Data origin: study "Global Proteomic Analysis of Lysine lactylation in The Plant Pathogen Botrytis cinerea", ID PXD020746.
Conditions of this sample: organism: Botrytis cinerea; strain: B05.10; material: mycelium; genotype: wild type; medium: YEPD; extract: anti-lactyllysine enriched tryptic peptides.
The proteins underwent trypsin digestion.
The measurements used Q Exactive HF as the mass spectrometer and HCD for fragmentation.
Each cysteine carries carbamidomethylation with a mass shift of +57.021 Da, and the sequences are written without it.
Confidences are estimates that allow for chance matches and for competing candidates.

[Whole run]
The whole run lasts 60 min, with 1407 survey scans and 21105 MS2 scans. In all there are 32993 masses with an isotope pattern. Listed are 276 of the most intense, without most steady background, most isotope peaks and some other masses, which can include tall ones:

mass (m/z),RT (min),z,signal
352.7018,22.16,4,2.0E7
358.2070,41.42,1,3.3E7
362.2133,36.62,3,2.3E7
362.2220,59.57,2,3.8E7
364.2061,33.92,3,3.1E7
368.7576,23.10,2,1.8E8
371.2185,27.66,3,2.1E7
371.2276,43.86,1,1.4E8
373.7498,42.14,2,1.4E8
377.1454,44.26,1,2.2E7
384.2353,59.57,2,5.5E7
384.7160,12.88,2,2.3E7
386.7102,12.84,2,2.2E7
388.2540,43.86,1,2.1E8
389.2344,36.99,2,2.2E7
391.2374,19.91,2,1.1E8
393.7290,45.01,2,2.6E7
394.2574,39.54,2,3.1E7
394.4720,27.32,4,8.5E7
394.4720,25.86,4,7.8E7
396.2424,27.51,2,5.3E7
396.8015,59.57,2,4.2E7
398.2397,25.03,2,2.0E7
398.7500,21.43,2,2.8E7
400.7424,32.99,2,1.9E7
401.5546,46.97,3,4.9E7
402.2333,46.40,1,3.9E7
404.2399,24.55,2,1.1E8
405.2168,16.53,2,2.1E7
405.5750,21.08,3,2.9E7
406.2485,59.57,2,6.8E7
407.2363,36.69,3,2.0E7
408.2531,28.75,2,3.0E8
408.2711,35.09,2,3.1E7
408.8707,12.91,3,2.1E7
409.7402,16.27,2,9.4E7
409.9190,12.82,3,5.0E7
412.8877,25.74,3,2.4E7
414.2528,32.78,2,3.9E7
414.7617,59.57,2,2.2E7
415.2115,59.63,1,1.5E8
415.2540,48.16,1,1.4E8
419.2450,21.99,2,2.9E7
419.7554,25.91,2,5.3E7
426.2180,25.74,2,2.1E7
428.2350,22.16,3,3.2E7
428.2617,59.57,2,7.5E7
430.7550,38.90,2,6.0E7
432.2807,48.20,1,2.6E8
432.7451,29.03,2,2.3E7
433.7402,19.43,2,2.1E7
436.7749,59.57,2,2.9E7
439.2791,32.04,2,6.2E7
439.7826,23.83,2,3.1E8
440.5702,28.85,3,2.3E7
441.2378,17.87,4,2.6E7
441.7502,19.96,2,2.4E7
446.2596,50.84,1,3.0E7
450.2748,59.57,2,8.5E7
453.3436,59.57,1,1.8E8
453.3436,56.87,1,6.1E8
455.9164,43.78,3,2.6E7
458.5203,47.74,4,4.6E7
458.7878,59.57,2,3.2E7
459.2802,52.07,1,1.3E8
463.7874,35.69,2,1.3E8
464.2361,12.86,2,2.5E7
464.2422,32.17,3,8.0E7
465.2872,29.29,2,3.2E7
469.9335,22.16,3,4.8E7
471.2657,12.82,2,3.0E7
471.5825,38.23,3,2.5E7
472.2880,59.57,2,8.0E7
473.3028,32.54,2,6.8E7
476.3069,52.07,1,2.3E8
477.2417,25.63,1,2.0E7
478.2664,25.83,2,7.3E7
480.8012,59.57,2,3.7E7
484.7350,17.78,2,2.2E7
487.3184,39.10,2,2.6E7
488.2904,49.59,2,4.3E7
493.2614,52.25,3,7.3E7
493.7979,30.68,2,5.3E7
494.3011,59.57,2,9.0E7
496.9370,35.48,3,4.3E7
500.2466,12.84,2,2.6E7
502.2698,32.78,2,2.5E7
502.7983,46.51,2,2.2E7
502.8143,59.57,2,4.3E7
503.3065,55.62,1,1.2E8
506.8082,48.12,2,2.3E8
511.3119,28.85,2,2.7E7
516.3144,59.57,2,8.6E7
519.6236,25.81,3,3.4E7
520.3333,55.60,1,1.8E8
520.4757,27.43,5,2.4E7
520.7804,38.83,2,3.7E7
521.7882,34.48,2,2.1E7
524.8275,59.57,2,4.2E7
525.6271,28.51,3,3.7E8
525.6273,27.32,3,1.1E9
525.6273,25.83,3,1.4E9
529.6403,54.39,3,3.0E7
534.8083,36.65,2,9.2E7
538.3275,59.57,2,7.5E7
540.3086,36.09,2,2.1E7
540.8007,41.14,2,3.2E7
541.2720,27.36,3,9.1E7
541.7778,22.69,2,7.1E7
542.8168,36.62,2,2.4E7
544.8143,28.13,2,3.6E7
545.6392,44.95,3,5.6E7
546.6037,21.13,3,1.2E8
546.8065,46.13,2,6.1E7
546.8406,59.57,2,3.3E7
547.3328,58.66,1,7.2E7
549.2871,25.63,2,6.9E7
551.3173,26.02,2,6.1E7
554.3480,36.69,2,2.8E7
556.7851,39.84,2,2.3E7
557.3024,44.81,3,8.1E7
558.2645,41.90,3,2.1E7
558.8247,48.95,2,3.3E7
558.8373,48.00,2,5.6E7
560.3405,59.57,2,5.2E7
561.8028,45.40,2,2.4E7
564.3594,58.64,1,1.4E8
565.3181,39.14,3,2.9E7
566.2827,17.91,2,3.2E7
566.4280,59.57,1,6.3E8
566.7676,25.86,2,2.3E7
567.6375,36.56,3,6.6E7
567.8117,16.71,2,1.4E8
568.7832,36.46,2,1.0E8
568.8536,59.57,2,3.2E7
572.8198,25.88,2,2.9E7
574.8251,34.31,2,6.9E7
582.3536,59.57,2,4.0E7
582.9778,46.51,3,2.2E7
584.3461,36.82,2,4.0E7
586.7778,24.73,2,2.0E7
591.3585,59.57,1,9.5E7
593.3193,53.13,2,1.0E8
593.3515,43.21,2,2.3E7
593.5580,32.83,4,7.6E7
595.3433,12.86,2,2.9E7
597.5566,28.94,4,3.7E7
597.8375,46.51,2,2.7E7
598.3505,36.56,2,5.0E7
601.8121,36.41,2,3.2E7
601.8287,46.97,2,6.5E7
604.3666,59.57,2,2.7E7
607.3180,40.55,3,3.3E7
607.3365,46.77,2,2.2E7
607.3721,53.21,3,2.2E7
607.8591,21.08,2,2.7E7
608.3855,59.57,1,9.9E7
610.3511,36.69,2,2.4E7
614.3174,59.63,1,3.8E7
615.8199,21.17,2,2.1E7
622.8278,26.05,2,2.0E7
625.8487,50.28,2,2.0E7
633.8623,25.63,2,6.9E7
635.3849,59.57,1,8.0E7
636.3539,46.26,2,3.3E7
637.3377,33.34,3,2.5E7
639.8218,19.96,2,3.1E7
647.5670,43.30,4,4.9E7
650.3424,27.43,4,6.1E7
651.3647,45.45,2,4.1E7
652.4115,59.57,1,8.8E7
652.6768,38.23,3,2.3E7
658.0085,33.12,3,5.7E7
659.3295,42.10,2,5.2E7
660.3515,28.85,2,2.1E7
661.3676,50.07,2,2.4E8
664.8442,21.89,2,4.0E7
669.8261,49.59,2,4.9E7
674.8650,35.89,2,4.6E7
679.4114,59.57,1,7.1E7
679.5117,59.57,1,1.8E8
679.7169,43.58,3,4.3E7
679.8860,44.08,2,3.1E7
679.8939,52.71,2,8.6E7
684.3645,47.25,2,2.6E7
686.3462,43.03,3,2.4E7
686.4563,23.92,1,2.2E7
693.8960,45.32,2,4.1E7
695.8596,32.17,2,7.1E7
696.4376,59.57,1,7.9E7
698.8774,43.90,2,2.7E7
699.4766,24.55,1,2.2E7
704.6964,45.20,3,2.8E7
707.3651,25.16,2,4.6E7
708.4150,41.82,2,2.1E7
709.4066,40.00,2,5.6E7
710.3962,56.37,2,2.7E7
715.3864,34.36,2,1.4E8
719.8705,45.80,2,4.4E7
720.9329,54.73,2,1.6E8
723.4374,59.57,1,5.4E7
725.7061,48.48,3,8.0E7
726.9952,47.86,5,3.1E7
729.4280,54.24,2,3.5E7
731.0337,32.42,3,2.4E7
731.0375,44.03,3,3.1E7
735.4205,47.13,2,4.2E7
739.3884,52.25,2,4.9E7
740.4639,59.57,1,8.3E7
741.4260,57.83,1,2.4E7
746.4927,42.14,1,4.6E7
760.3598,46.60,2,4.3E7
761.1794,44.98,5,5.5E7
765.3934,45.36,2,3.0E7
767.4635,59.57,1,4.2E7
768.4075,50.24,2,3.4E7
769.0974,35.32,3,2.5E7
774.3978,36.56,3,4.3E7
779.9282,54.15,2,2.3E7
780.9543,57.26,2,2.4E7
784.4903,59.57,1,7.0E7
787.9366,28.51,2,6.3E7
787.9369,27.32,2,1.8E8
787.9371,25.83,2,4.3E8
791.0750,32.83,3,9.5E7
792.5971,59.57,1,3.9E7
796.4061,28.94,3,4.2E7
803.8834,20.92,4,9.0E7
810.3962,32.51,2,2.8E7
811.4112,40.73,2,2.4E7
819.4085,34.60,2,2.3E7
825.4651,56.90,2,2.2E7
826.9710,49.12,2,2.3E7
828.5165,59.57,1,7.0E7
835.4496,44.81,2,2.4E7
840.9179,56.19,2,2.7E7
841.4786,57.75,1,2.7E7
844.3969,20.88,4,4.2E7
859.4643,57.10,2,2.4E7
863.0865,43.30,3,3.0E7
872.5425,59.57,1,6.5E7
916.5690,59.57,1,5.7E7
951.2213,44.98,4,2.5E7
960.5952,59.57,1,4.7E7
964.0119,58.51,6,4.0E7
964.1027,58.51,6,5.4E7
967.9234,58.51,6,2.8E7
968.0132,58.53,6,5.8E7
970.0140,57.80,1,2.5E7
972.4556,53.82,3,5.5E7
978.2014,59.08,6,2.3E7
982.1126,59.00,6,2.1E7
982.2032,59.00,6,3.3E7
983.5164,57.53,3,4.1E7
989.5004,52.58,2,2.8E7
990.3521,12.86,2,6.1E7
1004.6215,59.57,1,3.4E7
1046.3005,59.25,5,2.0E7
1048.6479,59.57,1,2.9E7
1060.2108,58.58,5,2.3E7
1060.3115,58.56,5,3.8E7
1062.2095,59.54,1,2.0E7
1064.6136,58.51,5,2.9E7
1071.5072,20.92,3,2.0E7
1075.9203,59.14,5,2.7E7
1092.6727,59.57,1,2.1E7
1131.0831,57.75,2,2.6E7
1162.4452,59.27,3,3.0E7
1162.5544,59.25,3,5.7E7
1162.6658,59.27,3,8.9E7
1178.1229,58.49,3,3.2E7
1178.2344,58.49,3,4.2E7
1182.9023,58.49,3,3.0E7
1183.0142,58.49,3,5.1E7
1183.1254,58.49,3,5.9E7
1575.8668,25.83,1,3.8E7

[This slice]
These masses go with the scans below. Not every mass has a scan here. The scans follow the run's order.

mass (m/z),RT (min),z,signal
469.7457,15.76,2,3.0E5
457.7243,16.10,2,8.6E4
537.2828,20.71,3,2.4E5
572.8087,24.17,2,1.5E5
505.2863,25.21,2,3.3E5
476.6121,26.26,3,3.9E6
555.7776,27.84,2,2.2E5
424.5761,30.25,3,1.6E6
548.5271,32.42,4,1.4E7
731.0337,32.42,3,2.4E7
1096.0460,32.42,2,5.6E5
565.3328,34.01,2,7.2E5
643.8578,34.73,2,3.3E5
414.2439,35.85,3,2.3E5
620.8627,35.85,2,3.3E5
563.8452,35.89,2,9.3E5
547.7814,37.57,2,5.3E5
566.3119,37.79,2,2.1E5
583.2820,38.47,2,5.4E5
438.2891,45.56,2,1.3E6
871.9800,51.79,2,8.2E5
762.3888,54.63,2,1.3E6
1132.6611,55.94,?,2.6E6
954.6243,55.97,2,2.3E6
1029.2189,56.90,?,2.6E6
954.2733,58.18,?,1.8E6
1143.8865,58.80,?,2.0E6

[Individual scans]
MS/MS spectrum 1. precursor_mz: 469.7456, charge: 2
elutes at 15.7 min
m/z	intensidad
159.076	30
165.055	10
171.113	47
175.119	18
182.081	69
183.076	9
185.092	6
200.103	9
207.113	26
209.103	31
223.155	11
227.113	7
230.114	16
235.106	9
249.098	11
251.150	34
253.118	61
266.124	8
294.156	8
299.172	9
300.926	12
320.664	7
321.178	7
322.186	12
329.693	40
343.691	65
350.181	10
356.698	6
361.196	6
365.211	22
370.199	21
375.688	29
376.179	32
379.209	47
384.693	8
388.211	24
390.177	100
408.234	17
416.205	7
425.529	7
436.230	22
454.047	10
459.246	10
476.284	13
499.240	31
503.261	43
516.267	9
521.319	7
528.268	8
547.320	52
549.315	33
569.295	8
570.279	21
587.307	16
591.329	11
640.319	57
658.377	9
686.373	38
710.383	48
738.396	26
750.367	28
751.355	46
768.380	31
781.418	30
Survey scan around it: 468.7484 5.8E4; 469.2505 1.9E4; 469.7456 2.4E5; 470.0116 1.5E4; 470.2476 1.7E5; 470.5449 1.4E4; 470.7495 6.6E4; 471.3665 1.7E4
Assignments: [(171.113, "b2"), (182.081, "y1"), (209.103, "int(HA)"), (223.155, "int(HI-CO)"), (235.106, "y2-H2O"), (251.150, "int(HI)"), (253.118, "y2"), (266.124, "int(QH)"), (299.172, "b3"), (320.664, "y5^2"), (322.186, "int(IHA)"), (343.691, "b6^2"), (370.199, "b7-H2O^2"), (376.179, "y6-NH3^2"), (379.209, "b7^2"), (384.693, "y6^2"), (388.211, "int(HIH)"), (390.177, "y3"), (408.234, "a4"), (436.230, "b4"), (459.246, "int(HIHA)"), (503.261, "y4"), (516.267, "int(QHIH)"), (521.319, "a5"), (549.315, "b5"), (640.319, "y5"), (658.377, "a6"), (686.373, "b6"), (751.355, "y6-NH3"), (768.380, "y6")]
ID: GIQHIHAY, 0.99

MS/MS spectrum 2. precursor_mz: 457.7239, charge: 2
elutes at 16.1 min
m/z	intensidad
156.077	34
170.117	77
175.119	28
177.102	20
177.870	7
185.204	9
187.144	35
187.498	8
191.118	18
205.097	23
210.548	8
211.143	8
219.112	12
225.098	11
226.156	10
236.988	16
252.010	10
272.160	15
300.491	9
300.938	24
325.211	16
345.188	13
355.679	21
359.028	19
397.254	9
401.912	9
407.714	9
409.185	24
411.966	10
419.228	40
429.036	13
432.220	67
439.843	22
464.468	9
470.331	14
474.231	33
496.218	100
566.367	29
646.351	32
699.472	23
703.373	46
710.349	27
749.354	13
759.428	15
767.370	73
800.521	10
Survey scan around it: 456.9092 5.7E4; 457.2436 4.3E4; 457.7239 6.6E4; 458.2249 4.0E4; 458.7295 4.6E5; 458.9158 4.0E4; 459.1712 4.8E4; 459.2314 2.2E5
Assignments: [(175.119, "y1"), (177.102, "a2"), (205.097, "b2"), (345.188, "y3-CH4SO"), (355.679, "y5^2"), (409.185, "y3"), (419.228, "b3"), (432.220, "y4-CH4SO"), (496.218, "y4"), (646.351, "y5-CH4SO"), (703.373, "y6-CH4SO"), (710.349, "y5"), (749.354, "y6-H2O"), (767.370, "y6")]
ID: FGK(hib)SSM(ox)R, 0.90

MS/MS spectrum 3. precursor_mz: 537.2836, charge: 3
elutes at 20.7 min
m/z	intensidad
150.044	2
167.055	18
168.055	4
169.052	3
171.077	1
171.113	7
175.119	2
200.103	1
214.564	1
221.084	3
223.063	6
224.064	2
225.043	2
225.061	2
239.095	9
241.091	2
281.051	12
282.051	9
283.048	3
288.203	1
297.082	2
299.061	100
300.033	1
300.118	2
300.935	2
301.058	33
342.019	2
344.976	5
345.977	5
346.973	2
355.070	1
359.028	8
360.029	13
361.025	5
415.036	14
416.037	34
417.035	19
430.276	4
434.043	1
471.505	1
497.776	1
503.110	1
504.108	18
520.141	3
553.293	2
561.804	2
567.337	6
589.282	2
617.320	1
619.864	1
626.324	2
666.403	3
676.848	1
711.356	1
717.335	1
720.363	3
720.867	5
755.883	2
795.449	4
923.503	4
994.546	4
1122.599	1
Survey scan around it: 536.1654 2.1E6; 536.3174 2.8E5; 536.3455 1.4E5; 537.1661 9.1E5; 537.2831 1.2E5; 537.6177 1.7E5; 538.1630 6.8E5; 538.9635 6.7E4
Assignments: [(171.113, "b2"), (175.119, "y1"), (288.203, "y2"), (430.276, "y4"), (497.776, "y9^2"), (553.293, "y10-NH3^2"), (561.804, "y10^2"), (567.337, "y5"), (617.320, "y11-H2O^2"), (626.324, "y11^2"), (666.403, "y6"), (676.848, "y12^2"), (711.356, "y13-H2O^2"), (720.363, "y13^2"), (720.867, "y13^2+i"), (755.883, "y14^2"), (795.449, "y7"), (923.503, "y8"), (994.546, "y9"), (1122.599, "y10")]
ID: VASTEQAQEVHAAIR, 0.90

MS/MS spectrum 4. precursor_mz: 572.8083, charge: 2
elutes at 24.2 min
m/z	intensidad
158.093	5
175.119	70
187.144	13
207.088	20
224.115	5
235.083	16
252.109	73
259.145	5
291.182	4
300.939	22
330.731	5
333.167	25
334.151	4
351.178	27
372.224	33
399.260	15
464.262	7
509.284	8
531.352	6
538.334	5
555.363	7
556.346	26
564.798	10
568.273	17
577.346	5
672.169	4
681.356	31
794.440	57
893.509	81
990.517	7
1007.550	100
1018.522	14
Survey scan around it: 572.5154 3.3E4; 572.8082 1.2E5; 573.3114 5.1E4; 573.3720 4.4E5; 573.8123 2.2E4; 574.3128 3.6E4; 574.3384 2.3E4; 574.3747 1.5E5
Assignments: [(158.093, "y1-NH3"), (175.119, "y1"), (224.115, "a2"), (235.083, "b2-NH3"), (252.109, "b2"), (333.167, "b3-H2O"), (334.151, "b3-NH3"), (351.178, "b3"), (464.262, "b4"), (568.273, "y4"), (577.346, "b5"), (681.356, "y5"), (794.440, "y6"), (893.509, "y7"), (990.517, "y8-NH3"), (1007.550, "y8")]
ID: HNVLLYTER, 0.99

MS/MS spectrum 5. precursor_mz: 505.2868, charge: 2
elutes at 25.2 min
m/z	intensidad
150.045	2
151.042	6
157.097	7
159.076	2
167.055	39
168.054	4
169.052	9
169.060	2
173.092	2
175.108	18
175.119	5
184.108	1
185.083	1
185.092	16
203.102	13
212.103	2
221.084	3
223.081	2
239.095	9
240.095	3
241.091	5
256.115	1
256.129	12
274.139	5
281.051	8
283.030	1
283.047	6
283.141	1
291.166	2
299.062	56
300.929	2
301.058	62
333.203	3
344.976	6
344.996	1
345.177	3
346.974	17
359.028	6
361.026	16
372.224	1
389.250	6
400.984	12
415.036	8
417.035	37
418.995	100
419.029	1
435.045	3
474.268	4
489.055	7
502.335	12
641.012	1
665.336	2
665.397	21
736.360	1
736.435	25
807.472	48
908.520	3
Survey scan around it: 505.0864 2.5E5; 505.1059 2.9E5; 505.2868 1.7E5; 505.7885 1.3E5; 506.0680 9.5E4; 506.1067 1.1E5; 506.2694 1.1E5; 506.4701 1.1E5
Assignments: [(175.108, "a2"), (175.119, "y1"), (185.092, "b2-H2O"), (203.102, "b2"), (256.129, "b3-H2O"), (274.139, "b3"), (333.203, "y4^2"), (345.177, "b4"), (372.224, "y2-NH3"), (389.250, "y2"), (502.335, "y3"), (665.397, "y4"), (736.435, "y5"), (807.472, "y6"), (908.520, "y7")]
ID: TTAAYLK(hib)R, 0.90

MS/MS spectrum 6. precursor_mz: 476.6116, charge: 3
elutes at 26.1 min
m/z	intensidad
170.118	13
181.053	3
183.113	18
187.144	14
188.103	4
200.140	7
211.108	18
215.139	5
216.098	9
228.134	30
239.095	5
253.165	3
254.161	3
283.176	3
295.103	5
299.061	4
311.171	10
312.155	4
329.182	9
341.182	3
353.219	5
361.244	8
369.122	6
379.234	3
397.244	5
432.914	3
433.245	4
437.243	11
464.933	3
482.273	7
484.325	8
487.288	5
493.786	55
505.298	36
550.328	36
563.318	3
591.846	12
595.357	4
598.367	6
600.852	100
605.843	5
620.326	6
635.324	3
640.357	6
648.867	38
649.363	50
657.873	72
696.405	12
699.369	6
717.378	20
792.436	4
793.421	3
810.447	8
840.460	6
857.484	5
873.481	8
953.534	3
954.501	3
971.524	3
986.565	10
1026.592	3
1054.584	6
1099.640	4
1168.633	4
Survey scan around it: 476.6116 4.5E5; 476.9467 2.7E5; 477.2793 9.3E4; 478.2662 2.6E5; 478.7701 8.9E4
Assignments: [(187.144, "int(TL-CO)"), (188.103, "int(NT-CO)"), (200.140, "a2"), (211.108, "b2-NH3"), (215.139, "int(TL)"), (216.098, "int(NT)"), (228.134, "b2"), (254.161, "int(RP)"), (311.171, "b3-H2O"), (312.155, "b3-NH3"), (329.182, "b3"), (361.244, "y2"), (437.243, "y7^2"), (482.273, "int(IRPD)"), (484.325, "int(TLIR)"), (487.288, "y4-H2O"), (493.786, "y8^2"), (505.298, "y4"), (550.328, "y9^2"), (591.846, "y10-H2O^2"), (600.852, "y10^2"), (620.326, "y5"), (648.867, "y11-H2O^2"), (649.363, "y11-NH3^2"), (657.873, "y11^2"), (699.369, "y6-H2O"), (717.378, "y6"), (873.481, "y7"), (986.565, "y8"), (1099.640, "y9")]
ID: INTLIRPDGSK(hib)K, 0.80; alternatively INTLIRPDGSKK(hib), 0.05

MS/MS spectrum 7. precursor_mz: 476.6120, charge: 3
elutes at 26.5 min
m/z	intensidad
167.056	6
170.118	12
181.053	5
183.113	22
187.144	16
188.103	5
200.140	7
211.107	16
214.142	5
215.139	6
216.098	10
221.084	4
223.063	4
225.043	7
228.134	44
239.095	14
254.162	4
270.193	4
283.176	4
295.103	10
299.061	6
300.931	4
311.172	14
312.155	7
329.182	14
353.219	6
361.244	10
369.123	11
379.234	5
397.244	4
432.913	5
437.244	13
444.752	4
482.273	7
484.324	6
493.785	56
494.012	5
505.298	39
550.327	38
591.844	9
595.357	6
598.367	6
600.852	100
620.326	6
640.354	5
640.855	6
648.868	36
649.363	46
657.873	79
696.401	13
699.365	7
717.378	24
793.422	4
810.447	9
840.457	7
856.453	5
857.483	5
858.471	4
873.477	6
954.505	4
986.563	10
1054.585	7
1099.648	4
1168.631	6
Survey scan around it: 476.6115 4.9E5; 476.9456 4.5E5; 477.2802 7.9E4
Assignments: [(187.144, "int(TL-CO)"), (188.103, "int(NT-CO)"), (200.140, "a2"), (211.107, "b2-NH3"), (215.139, "int(TL)"), (216.098, "int(NT)"), (228.134, "b2"), (254.162, "int(RP)"), (270.193, "int(IR)"), (311.172, "b3-H2O"), (312.155, "b3-NH3"), (329.182, "b3"), (361.244, "y2"), (437.244, "y7^2"), (482.273, "int(IRPD)"), (484.324, "int(TLIR)"), (493.785, "y8^2"), (505.298, "y4"), (550.327, "y9^2"), (591.844, "y10-H2O^2"), (600.852, "y10^2"), (620.326, "y5"), (648.868, "y11-H2O^2"), (649.363, "y11-NH3^2"), (657.873, "y11^2"), (699.365, "y6-H2O"), (717.378, "y6"), (856.453, "y7-NH3"), (873.477, "y7"), (986.563, "y8"), (1099.648, "y9")]
ID: INTLIRPDGSK(hib)K, 0.80; alternatively INTLIRPDGSKK(hib), 0.05

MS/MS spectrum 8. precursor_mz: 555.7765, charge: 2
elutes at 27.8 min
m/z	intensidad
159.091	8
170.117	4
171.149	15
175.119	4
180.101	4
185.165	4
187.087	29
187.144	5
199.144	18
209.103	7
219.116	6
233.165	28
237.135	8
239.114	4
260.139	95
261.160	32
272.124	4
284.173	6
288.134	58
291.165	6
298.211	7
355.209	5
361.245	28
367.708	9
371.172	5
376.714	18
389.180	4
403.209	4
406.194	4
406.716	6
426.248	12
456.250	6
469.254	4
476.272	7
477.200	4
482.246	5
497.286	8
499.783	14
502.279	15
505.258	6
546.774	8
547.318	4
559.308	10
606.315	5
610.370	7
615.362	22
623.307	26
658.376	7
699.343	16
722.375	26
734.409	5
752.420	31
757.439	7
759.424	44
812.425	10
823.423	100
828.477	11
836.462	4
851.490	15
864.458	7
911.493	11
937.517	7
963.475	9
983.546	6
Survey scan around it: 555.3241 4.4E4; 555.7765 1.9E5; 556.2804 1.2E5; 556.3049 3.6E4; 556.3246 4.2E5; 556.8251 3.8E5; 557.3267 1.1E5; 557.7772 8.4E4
Assignments: [(159.091, "immonium W"), (260.139, "a2"), (288.134, "b2"), (361.245, "y2"), (371.172, "b3-H2O"), (389.180, "b3"), (403.209, "y6-H2O^2"), (476.272, "y3"), (477.200, "int(M(ox)DK(hib))"), (505.258, "y7^2"), (546.774, "parent-H2O^2"), (559.308, "y4-CH4SO"), (623.307, "y4"), (658.376, "y5-CH4SO"), (722.375, "y5"), (759.424, "y6-CH4SO"), (823.423, "y6")]
ID: TWTVM(ox)DK(hib)K, 0.80; alternatively TWTVM(ox)DKK(hib), 0.10

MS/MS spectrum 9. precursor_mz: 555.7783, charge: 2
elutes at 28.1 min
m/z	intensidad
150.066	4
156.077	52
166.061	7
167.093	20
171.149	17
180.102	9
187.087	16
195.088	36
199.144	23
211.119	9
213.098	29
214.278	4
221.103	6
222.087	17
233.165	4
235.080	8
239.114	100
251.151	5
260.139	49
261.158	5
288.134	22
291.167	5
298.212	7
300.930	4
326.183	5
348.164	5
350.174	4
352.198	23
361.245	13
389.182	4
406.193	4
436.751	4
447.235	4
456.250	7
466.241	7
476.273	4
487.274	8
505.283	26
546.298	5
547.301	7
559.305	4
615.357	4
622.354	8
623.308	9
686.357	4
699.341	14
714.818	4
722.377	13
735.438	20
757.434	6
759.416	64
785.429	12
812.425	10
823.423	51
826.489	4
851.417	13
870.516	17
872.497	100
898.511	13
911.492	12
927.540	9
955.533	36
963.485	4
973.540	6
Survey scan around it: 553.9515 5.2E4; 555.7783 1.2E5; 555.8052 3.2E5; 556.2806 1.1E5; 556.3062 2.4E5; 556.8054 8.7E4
Assignments: [(260.139, "a2"), (288.134, "b2"), (361.245, "y2"), (389.182, "b3"), (476.273, "y3"), (559.305, "y4-CH4SO"), (623.308, "y4"), (722.377, "y5"), (823.423, "y6")]
ID: TWTVM(ox)DK(hib)K, 0.65; alternatively TWTVM(ox)DKK(hib), 0.05; alternatively something unlisted, 0.30

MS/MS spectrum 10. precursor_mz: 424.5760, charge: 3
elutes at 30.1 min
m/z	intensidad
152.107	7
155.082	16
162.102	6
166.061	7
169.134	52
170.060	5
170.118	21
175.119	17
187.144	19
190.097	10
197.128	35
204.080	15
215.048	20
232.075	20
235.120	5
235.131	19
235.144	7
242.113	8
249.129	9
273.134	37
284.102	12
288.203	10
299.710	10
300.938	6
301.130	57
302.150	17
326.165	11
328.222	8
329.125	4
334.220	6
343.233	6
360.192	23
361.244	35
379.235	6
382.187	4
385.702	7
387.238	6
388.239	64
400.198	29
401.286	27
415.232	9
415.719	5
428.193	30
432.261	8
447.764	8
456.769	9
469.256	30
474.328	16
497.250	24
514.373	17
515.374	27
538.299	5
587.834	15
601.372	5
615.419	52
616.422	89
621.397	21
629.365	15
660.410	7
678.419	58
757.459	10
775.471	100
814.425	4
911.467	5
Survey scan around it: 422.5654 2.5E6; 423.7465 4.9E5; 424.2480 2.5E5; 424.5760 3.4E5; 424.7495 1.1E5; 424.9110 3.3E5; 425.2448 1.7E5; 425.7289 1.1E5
Assignments: [(169.134, "a2"), (197.128, "b2"), (249.129, "b4^2"), (302.150, "int(PGF)"), (326.165, "b6^2"), (343.233, "y2-H2O"), (360.192, "b3"), (361.244, "y2"), (388.239, "y6^2"), (400.198, "int(VYH)"), (415.232, "int(PGFL)"), (456.769, "y7^2"), (469.256, "a4"), (474.328, "y3"), (497.250, "b4"), (538.299, "y8^2"), (587.834, "y9^2"), (621.397, "y4"), (629.365, "int(PGFLK(hib))"), (678.419, "y5"), (775.471, "y6")]
ID: PVYHPGFLK(hib)K, 0.85; alternatively something unlisted, 0.15

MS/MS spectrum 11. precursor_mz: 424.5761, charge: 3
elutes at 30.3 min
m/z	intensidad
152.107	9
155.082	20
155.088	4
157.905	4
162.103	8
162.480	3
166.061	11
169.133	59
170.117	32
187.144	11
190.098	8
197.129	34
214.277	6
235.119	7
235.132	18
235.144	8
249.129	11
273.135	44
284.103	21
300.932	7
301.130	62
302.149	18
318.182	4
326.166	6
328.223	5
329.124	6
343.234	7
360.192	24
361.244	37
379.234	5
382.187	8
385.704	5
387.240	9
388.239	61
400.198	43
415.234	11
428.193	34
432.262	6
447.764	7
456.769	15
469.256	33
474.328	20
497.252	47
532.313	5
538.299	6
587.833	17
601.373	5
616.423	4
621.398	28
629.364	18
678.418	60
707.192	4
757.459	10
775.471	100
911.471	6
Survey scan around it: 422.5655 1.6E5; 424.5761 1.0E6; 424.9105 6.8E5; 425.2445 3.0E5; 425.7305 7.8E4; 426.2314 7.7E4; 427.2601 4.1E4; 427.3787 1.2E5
The same precursor as scan 10 and at about the same time. Recurring here: scan 10's y3, y4, y5, y6, y6^2, y7^2, y8^2 and y9^2.
Assignments: [(155.082, "int(PG)"), (169.133, "a2"), (197.129, "b2"), (235.119, "int(HP)"), (249.129, "b4^2"), (273.135, "int(YH-CO)"), (301.130, "int(YH)"), (302.149, "int(PGF)"), (318.182, "int(GFL)"), (326.166, "b6^2"), (328.223, "int(LK(hib))"), (343.234, "y2-H2O"), (360.192, "b3"), (361.244, "y2"), (388.239, "y6^2"), (400.198, "int(VYH)"), (415.234, "int(PGFL)"), (456.769, "y7^2"), (469.256, "a4"), (474.328, "y3"), (497.252, "b4"), (532.313, "int(GFLK(hib))"), (538.299, "y8^2"), (587.833, "y9^2"), (621.398, "y4"), (629.364, "int(PGFLK(hib))"), (678.418, "y5"), (775.471, "y6"), (911.471, "b8")]
ID: PVYHPGFLK(hib)K, 0.90

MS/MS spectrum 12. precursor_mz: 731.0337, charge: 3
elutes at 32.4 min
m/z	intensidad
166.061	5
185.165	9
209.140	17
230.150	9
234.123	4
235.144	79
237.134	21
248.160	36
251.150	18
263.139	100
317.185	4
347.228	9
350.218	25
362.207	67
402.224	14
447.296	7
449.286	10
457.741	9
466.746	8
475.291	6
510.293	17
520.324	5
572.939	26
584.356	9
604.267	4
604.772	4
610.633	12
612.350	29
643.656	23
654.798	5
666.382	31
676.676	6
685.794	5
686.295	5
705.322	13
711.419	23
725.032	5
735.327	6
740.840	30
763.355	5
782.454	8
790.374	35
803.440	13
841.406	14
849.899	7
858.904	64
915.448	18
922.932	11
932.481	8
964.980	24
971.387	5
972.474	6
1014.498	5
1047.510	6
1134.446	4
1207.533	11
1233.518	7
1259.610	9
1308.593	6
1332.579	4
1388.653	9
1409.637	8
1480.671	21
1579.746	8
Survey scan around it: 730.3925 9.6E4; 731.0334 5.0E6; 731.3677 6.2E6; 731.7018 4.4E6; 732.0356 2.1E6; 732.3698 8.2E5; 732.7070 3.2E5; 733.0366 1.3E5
Assignments: [(209.140, "int(HV-CO)"), (230.150, "y2-H2O"), (235.144, "a2"), (237.134, "int(HV)"), (248.160, "y2"), (251.150, "int(IH)"), (263.139, "b2"), (347.228, "y3"), (350.218, "int(VIH)"), (362.207, "b3"), (402.224, "y7^2"), (447.296, "a4"), (449.286, "int(VVIH)"), (457.741, "y8-H2O^2"), (466.746, "y8^2"), (475.291, "b4"), (510.293, "y4"), (584.356, "a5"), (610.633, "y16^3"), (612.350, "b5"), (643.656, "y17^3"), (654.798, "y11^2"), (666.382, "y6"), (676.676, "y18^3"), (705.322, "y12^2"), (711.419, "b6"), (725.032, "parent-H2O^3"), (740.840, "y13^2"), (763.355, "b13^2"), (782.454, "b7"), (790.374, "y14^2"), (803.440, "y7"), (841.406, "b15^2"), (849.899, "y15-H2O^2"), (858.904, "y15^2"), (915.448, "y16^2"), (922.932, "b16^2"), (932.481, "y8"), (964.980, "y17^2"), (972.474, "b17^2"), (1047.510, "y9"), (1207.533, "y10"), (1259.610, "b11"), (1308.593, "y11"), (1388.653, "b12"), (1409.637, "y12"), (1480.671, "y13"), (1579.746, "y14")]
ID: YVVIHVATTCDEHGVYVTK, 0.99

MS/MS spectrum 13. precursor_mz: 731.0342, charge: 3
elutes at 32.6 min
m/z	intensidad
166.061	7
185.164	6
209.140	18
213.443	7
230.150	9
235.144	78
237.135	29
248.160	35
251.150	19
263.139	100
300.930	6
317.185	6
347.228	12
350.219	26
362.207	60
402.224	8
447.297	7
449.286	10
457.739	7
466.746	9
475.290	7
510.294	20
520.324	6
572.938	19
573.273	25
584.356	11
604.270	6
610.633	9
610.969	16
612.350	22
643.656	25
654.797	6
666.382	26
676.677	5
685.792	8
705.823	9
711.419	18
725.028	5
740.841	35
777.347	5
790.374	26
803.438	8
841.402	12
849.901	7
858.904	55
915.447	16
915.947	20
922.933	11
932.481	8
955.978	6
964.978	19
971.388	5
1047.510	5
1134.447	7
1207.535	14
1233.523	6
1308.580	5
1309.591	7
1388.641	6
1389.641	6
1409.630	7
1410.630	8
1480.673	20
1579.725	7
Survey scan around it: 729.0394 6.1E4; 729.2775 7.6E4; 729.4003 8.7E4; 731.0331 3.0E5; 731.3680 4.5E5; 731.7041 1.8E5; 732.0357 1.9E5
The same precursor as scan 12 and at about the same time. The peaks in common include that scan's y14, y14^2, y15^2, y16^2, y16^3, y17^2, y17^3 and y18^3.
Assignments: [(209.140, "int(HV-CO)"), (230.150, "y2-H2O"), (235.144, "a2"), (237.135, "int(HV)"), (248.160, "y2"), (251.150, "int(IH)"), (263.139, "b2"), (347.228, "y3"), (350.219, "int(VIH)"), (362.207, "b3"), (402.224, "y7^2"), (447.297, "a4"), (449.286, "int(VVIH)"), (457.739, "y8-H2O^2"), (466.746, "y8^2"), (475.290, "b4"), (510.294, "y4"), (584.356, "a5"), (604.270, "y10^2"), (610.633, "y16^3"), (610.969, "y16^3+i"), (612.350, "b5"), (643.656, "y17^3"), (654.797, "y11^2"), (666.382, "y6"), (676.677, "y18^3"), (711.419, "b6"), (725.028, "parent-H2O^3"), (740.841, "y13^2"), (790.374, "y14^2"), (803.438, "y7"), (841.402, "b15^2"), (849.901, "y15-H2O^2"), (858.904, "y15^2"), (915.447, "y16^2"), (915.947, "y16^2+i"), (922.933, "b16^2"), (932.481, "y8"), (955.978, "y17-H2O^2"), (964.978, "y17^2"), (1047.510, "y9"), (1207.535, "y10"), (1308.580, "y11"), (1309.591, "y11+i"), (1388.641, "b12"), (1389.641, "b12+i"), (1409.630, "y12"), (1410.630, "y12+i"), (1480.673, "y13"), (1579.725, "y14")]
ID: YVVIHVATTCDEHGVYVTK, 0.99

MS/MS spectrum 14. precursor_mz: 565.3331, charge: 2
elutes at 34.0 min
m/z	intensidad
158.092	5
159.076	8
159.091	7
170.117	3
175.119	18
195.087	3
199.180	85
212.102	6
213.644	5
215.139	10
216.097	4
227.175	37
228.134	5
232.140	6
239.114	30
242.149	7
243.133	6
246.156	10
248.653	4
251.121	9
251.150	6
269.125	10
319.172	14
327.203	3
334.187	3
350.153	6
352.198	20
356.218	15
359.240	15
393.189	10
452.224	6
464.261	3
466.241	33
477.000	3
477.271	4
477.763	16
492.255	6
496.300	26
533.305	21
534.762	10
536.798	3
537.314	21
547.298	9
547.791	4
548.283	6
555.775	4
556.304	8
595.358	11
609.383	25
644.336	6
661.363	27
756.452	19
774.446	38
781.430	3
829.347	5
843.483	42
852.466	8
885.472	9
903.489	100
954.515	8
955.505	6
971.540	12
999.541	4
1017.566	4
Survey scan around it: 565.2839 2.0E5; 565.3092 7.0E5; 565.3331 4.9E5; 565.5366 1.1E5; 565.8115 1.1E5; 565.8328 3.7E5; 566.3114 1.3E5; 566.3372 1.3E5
Assignments: [(158.092, "y1-NH3"), (175.119, "y1"), (199.180, "a2"), (215.139, "int(IE-CO)"), (227.175, "b2"), (232.140, "y2"), (242.149, "int(LQ)"), (243.133, "int(IE)"), (319.172, "y3"), (356.218, "b3"), (533.305, "y4"), (644.336, "y5-NH3"), (661.363, "y5"), (774.446, "y6"), (885.472, "y7-H2O"), (903.489, "y7"), (999.541, "y8-NH3")]
ID: LIELQK(hib)SGR, 0.90

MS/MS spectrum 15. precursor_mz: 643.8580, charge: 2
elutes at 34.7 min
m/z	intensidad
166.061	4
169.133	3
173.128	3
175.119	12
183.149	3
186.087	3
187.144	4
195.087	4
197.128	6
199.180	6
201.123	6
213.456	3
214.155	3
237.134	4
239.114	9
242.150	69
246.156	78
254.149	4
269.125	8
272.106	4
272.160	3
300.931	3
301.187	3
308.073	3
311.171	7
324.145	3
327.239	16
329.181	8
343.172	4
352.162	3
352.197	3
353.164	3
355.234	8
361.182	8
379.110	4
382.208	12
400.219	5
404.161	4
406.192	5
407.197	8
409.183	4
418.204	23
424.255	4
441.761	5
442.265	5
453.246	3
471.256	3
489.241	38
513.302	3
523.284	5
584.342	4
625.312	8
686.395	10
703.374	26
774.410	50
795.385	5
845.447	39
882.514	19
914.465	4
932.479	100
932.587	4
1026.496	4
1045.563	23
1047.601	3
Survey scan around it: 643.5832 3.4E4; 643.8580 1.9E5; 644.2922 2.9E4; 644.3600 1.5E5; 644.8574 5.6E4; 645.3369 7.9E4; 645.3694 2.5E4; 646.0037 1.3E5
Assignments: [(173.128, "int(IS-CO)"), (175.119, "y1"), (201.123, "int(IS)"), (214.155, "a3"), (242.150, "b3"), (246.156, "y2"), (254.149, "int(ISA-H2O)"), (272.160, "int(ISA)"), (327.239, "a4"), (343.172, "y3-H2O"), (355.234, "b4"), (361.182, "y3"), (418.204, "y4"), (424.255, "b5-H2O"), (442.265, "b5"), (489.241, "y5"), (513.302, "b6"), (523.284, "y10^2"), (584.342, "b7"), (703.374, "y6"), (774.410, "y7"), (845.447, "y8"), (914.465, "y9-H2O"), (932.479, "y9"), (1045.563, "y10")]
ID: AGIISAAK(hib)AGDAR, 0.90

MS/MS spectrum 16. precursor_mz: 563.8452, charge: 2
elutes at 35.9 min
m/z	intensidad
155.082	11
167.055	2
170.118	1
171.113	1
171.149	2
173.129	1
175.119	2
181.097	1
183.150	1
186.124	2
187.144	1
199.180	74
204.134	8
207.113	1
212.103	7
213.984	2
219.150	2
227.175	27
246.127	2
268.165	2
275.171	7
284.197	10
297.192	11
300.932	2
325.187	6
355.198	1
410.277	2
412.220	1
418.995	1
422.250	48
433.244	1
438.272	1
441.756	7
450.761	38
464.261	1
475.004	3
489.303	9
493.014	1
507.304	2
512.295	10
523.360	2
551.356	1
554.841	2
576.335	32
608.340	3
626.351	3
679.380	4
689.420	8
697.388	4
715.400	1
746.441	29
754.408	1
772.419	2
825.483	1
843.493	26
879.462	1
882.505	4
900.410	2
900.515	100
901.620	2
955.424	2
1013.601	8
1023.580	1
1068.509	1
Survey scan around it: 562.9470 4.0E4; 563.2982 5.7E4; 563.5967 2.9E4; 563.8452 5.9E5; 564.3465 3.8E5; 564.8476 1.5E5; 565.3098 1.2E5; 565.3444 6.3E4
Assignments: [(155.082, "int(GP)"), (171.113, "int(LG)"), (186.124, "y2-H2O"), (199.180, "a2"), (204.134, "y2"), (212.103, "int(GPG)"), (227.175, "b2"), (268.165, "int(LGP)"), (275.171, "y3"), (284.197, "b3"), (325.187, "int(LGPG)"), (355.198, "int(PGLS)"), (410.277, "a5"), (422.250, "y8^2"), (438.272, "b5"), (441.756, "y9-H2O^2"), (450.761, "y9^2"), (489.303, "y4"), (507.304, "y10^2"), (523.360, "a6"), (551.356, "b6"), (554.841, "parent-H2O^2"), (576.335, "y5"), (689.420, "y6"), (746.441, "y7"), (825.483, "y8-H2O"), (843.493, "y8"), (882.505, "y9-H2O"), (900.515, "y9"), (1013.601, "y10")]
ID: LLGPGLSK(hib)AGK, 0.90

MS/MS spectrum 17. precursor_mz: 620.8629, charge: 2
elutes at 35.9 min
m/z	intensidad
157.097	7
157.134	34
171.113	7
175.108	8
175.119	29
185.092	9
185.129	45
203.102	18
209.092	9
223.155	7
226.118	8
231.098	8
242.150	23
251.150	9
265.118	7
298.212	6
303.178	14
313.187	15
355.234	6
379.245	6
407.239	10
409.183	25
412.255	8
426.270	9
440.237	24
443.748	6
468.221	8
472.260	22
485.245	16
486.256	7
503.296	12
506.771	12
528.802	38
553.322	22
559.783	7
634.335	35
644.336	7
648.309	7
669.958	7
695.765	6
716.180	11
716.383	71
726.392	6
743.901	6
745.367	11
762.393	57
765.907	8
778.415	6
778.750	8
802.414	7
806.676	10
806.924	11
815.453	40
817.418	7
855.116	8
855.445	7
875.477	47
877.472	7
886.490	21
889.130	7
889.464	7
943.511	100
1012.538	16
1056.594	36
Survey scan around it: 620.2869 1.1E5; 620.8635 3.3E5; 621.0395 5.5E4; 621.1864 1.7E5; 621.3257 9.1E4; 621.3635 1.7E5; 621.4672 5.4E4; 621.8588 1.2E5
Assignments: [(157.134, "a2"), (171.113, "int(IG)"), (175.119, "y1"), (185.129, "b2"), (223.155, "int(LH-CO)"), (242.150, "int(IGA)"), (251.150, "int(LH)"), (298.212, "b3"), (303.178, "y3"), (355.234, "b4"), (426.270, "b5"), (440.237, "y4"), (443.748, "y8^2"), (472.260, "y9^2"), (528.802, "y10^2"), (553.322, "y5"), (716.383, "y6"), (815.453, "y7"), (886.490, "y8"), (943.511, "y9"), (1056.594, "y10")]
ID: ALIGAVYLHAGR, 0.99

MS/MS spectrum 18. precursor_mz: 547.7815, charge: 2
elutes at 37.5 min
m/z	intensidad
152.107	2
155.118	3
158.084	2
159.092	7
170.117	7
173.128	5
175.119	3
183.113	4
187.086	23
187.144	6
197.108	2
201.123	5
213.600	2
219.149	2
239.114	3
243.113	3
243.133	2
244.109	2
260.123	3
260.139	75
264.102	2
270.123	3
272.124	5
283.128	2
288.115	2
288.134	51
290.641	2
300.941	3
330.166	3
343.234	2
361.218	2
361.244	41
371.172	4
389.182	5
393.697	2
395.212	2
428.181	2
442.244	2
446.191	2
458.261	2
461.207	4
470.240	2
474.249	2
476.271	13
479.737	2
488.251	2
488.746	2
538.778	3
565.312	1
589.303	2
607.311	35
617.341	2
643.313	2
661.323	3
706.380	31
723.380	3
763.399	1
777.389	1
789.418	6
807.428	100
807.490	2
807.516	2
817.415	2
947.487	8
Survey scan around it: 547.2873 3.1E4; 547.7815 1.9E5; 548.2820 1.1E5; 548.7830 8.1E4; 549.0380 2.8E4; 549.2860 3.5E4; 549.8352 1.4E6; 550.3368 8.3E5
Assignments: [(159.092, "immonium W"), (173.128, "int(TV-CO)"), (183.113, "int(TV-H2O)"), (201.123, "int(TV)"), (260.139, "a2"), (270.123, "b2-H2O"), (288.134, "b2"), (330.166, "int(DK(hib))"), (343.234, "y2-H2O"), (361.244, "y2"), (371.172, "b3-H2O"), (389.182, "b3"), (395.212, "y6-H2O^2"), (458.261, "y3-H2O"), (461.207, "int(MDK(hib))"), (470.240, "b4-H2O"), (476.271, "y3"), (488.251, "b4"), (488.746, "y7-NH3^2"), (538.778, "parent-H2O^2"), (589.303, "y4-H2O"), (607.311, "y4"), (706.380, "y5"), (789.418, "y6-H2O"), (807.428, "y6")]
ID: TWTVMDK(hib)K, 0.90

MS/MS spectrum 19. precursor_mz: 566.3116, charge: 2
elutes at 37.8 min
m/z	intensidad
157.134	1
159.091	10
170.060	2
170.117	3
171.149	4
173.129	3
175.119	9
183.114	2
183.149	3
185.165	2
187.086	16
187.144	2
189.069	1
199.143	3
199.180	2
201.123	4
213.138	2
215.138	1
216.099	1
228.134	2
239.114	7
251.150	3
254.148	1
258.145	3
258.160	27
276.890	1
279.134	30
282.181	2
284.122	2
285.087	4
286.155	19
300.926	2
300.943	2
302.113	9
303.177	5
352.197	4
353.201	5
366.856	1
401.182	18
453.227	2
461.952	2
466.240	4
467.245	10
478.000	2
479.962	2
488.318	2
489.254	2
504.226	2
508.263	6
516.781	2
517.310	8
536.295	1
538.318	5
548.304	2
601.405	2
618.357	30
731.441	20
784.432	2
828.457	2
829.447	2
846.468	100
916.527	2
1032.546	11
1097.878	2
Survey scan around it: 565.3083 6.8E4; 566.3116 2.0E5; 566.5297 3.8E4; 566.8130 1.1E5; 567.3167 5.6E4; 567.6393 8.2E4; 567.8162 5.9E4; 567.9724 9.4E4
Assignments: [(159.091, "immonium W"), (175.119, "y1"), (187.144, "int(IT-CO)"), (215.138, "int(IT)"), (258.160, "a2"), (286.155, "b2"), (302.113, "int(WD)"), (303.177, "y2"), (401.182, "b3"), (508.263, "y7-NH3^2"), (516.781, "y7^2"), (517.310, "y3"), (618.357, "y4"), (731.441, "y5"), (828.457, "y6-H2O"), (829.447, "b6"), (846.468, "y6"), (1032.546, "y7")]
ID: VWDITK(hib)QR, 0.90

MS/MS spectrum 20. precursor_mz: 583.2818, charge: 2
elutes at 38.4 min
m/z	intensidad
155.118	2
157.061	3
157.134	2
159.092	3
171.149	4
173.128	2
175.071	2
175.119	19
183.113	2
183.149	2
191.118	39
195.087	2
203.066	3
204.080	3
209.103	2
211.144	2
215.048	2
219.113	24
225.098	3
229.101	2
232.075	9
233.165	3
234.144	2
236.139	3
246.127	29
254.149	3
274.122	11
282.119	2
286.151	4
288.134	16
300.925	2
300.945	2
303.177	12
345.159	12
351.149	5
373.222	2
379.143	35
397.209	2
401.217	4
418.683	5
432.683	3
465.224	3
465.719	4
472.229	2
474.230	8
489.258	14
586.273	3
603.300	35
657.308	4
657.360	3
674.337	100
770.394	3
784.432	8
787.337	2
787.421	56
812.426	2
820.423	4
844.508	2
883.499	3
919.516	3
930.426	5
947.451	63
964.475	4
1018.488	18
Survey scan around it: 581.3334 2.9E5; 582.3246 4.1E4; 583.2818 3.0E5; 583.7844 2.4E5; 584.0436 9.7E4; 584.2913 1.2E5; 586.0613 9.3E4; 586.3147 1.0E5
Assignments: [(159.092, "immonium W"), (175.119, "y1"), (191.118, "a2"), (204.080, "int(AC-CO)"), (219.113, "b2"), (232.075, "int(AC)"), (246.127, "int(CL-CO)"), (274.122, "int(CL)"), (286.151, "y2-NH3"), (303.177, "y2"), (345.159, "int(ACL)"), (351.149, "a3"), (379.143, "b3"), (465.719, "y7-NH3^2"), (472.229, "y3-NH3"), (474.230, "y7^2"), (489.258, "y3"), (586.273, "y4-NH3"), (603.300, "y4"), (657.308, "y5-NH3"), (674.337, "y5"), (770.394, "y6-NH3"), (787.421, "y6"), (930.426, "y7-NH3"), (947.451, "y7"), (1018.488, "y8")]
ID: FACLANWQR, 0.99

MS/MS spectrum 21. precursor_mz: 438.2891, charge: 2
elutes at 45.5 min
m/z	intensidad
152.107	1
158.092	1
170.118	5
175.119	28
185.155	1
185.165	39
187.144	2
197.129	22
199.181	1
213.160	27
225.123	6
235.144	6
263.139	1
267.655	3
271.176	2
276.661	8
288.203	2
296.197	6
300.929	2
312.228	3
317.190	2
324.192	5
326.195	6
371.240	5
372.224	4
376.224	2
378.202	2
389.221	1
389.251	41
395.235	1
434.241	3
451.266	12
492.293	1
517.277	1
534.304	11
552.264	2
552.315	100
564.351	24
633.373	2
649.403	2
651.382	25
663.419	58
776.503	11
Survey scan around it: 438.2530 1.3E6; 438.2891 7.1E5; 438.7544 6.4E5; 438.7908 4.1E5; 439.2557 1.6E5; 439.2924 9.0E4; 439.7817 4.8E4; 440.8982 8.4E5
Assignments: [(158.092, "y1-NH3"), (175.119, "y1"), (185.165, "a2"), (213.160, "b2"), (271.176, "y2-NH3"), (288.203, "y2"), (312.228, "b3"), (376.224, "int(VLY)"), (434.241, "y3-NH3"), (451.266, "y3"), (564.351, "y4"), (663.419, "y5"), (776.503, "y6")]
ID: VLVLYLR, 0.99

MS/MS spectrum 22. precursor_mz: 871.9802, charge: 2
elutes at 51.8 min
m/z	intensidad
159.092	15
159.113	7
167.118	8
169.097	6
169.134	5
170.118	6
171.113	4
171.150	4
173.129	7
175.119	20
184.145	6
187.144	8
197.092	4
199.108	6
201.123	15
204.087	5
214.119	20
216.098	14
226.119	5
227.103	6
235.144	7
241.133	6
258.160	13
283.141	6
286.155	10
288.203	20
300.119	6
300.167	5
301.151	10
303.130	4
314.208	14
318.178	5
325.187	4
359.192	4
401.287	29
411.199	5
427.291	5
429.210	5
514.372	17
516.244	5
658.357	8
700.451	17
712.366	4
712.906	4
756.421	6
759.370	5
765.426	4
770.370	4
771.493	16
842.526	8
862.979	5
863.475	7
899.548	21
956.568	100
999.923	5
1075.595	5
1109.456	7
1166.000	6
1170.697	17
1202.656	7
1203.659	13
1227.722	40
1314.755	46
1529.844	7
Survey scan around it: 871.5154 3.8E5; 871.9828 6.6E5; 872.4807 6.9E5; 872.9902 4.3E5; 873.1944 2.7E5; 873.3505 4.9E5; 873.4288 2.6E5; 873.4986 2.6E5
Assignments: [(159.092, "immonium W"), (175.119, "y1"), (197.092, "b2-NH3"), (214.119, "b2"), (216.098, "int(SQ)"), (283.141, "b3-H2O"), (288.203, "y2"), (301.151, "b3"), (303.130, "int(SQS)"), (359.192, "int(SGK(hib))"), (401.287, "y3"), (411.199, "b4-H2O"), (429.210, "b4"), (514.372, "y4"), (516.244, "b5"), (700.451, "y5"), (712.906, "y13-H2O^2"), (756.421, "y14-H2O^2"), (765.426, "y14^2"), (770.370, "b7-NH3"), (771.493, "y6"), (842.526, "y7"), (862.979, "parent-H2O^2"), (863.475, "parent-NH3^2"), (899.548, "y8"), (956.568, "y9"), (1170.697, "y10"), (1227.722, "y11"), (1314.755, "y12"), (1529.844, "y14")]
ID: VNSQSGK(hib)GGAAWIILR, 0.90

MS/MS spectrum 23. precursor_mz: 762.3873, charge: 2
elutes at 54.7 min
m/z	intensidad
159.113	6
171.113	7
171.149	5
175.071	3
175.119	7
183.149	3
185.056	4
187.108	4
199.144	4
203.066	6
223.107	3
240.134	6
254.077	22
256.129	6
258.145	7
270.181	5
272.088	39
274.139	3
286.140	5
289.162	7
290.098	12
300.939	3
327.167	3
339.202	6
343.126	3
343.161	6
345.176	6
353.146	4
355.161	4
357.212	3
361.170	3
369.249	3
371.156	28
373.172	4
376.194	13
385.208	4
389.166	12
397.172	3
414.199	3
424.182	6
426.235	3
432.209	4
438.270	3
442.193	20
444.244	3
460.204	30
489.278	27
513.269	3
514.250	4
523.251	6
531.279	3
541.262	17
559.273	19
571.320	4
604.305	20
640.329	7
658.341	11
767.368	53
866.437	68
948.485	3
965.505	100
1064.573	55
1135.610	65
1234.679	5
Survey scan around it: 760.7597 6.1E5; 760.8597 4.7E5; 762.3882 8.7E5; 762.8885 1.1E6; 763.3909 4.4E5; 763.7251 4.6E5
Assignments: [(159.113, "int(SV-CO)"), (171.113, "int(VA)"), (171.149, "int(VV-CO)"), (175.071, "a2"), (175.119, "y1"), (185.056, "b2-H2O"), (187.108, "int(SV)"), (199.144, "int(VV)"), (203.066, "b2"), (240.134, "int(SVA-H2O)"), (256.129, "int(SSV-H2O)"), (258.145, "int(SVA)"), (270.181, "int(VAV)"), (272.088, "b3-H2O"), (274.139, "int(SSV)"), (289.162, "y2"), (290.098, "b3"), (345.176, "int(SSVA)"), (357.212, "int(SVAV)"), (361.170, "a4"), (369.249, "int(VAVV)"), (371.156, "b4-H2O"), (376.194, "y3"), (389.166, "b4"), (432.209, "a5"), (442.193, "b5-H2O"), (460.204, "b5"), (489.278, "y4"), (531.279, "a6"), (541.262, "b6-H2O"), (559.273, "b6"), (604.305, "y5"), (640.329, "b7-H2O"), (658.341, "b7"), (767.368, "y6"), (866.437, "y7"), (948.485, "y8-NH3"), (965.505, "y8"), (1064.573, "y9"), (1135.610, "y10"), (1234.679, "y11")]
ID: DSSVAVVVYDISNR, 0.99

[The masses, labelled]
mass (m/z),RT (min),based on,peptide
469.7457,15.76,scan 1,GIQHIHAY
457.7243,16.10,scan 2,FGK(hib)SSM(ox)R
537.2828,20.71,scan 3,VASTEQAQEVHAAIR
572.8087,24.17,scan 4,HNVLLYTER
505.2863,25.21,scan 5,TTAAYLK(hib)R
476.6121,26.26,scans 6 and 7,INTLIRPDGSK(hib)K (site uncertain)
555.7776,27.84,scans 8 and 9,TWTVM(ox)DK(hib)K (site uncertain)
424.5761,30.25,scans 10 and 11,PVYHPGFLK(hib)K
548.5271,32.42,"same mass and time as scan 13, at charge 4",YVVIHVATTCDEHGVYVTK
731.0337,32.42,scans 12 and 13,YVVIHVATTCDEHGVYVTK
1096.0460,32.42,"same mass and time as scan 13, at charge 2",YVVIHVATTCDEHGVYVTK
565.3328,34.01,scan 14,LIELQK(hib)SGR
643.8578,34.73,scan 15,AGIISAAK(hib)AGDAR
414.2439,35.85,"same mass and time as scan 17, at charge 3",ALIGAVYLHAGR
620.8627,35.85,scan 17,ALIGAVYLHAGR
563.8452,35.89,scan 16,LLGPGLSK(hib)AGK
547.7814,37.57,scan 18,TWTVMDK(hib)K
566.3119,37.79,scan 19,VWDITK(hib)QR
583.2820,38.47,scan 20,FACLANWQR
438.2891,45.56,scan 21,VLVLYLR
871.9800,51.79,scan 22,VNSQSGK(hib)GGAAWIILR
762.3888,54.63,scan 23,DSSVAVVVYDISNR
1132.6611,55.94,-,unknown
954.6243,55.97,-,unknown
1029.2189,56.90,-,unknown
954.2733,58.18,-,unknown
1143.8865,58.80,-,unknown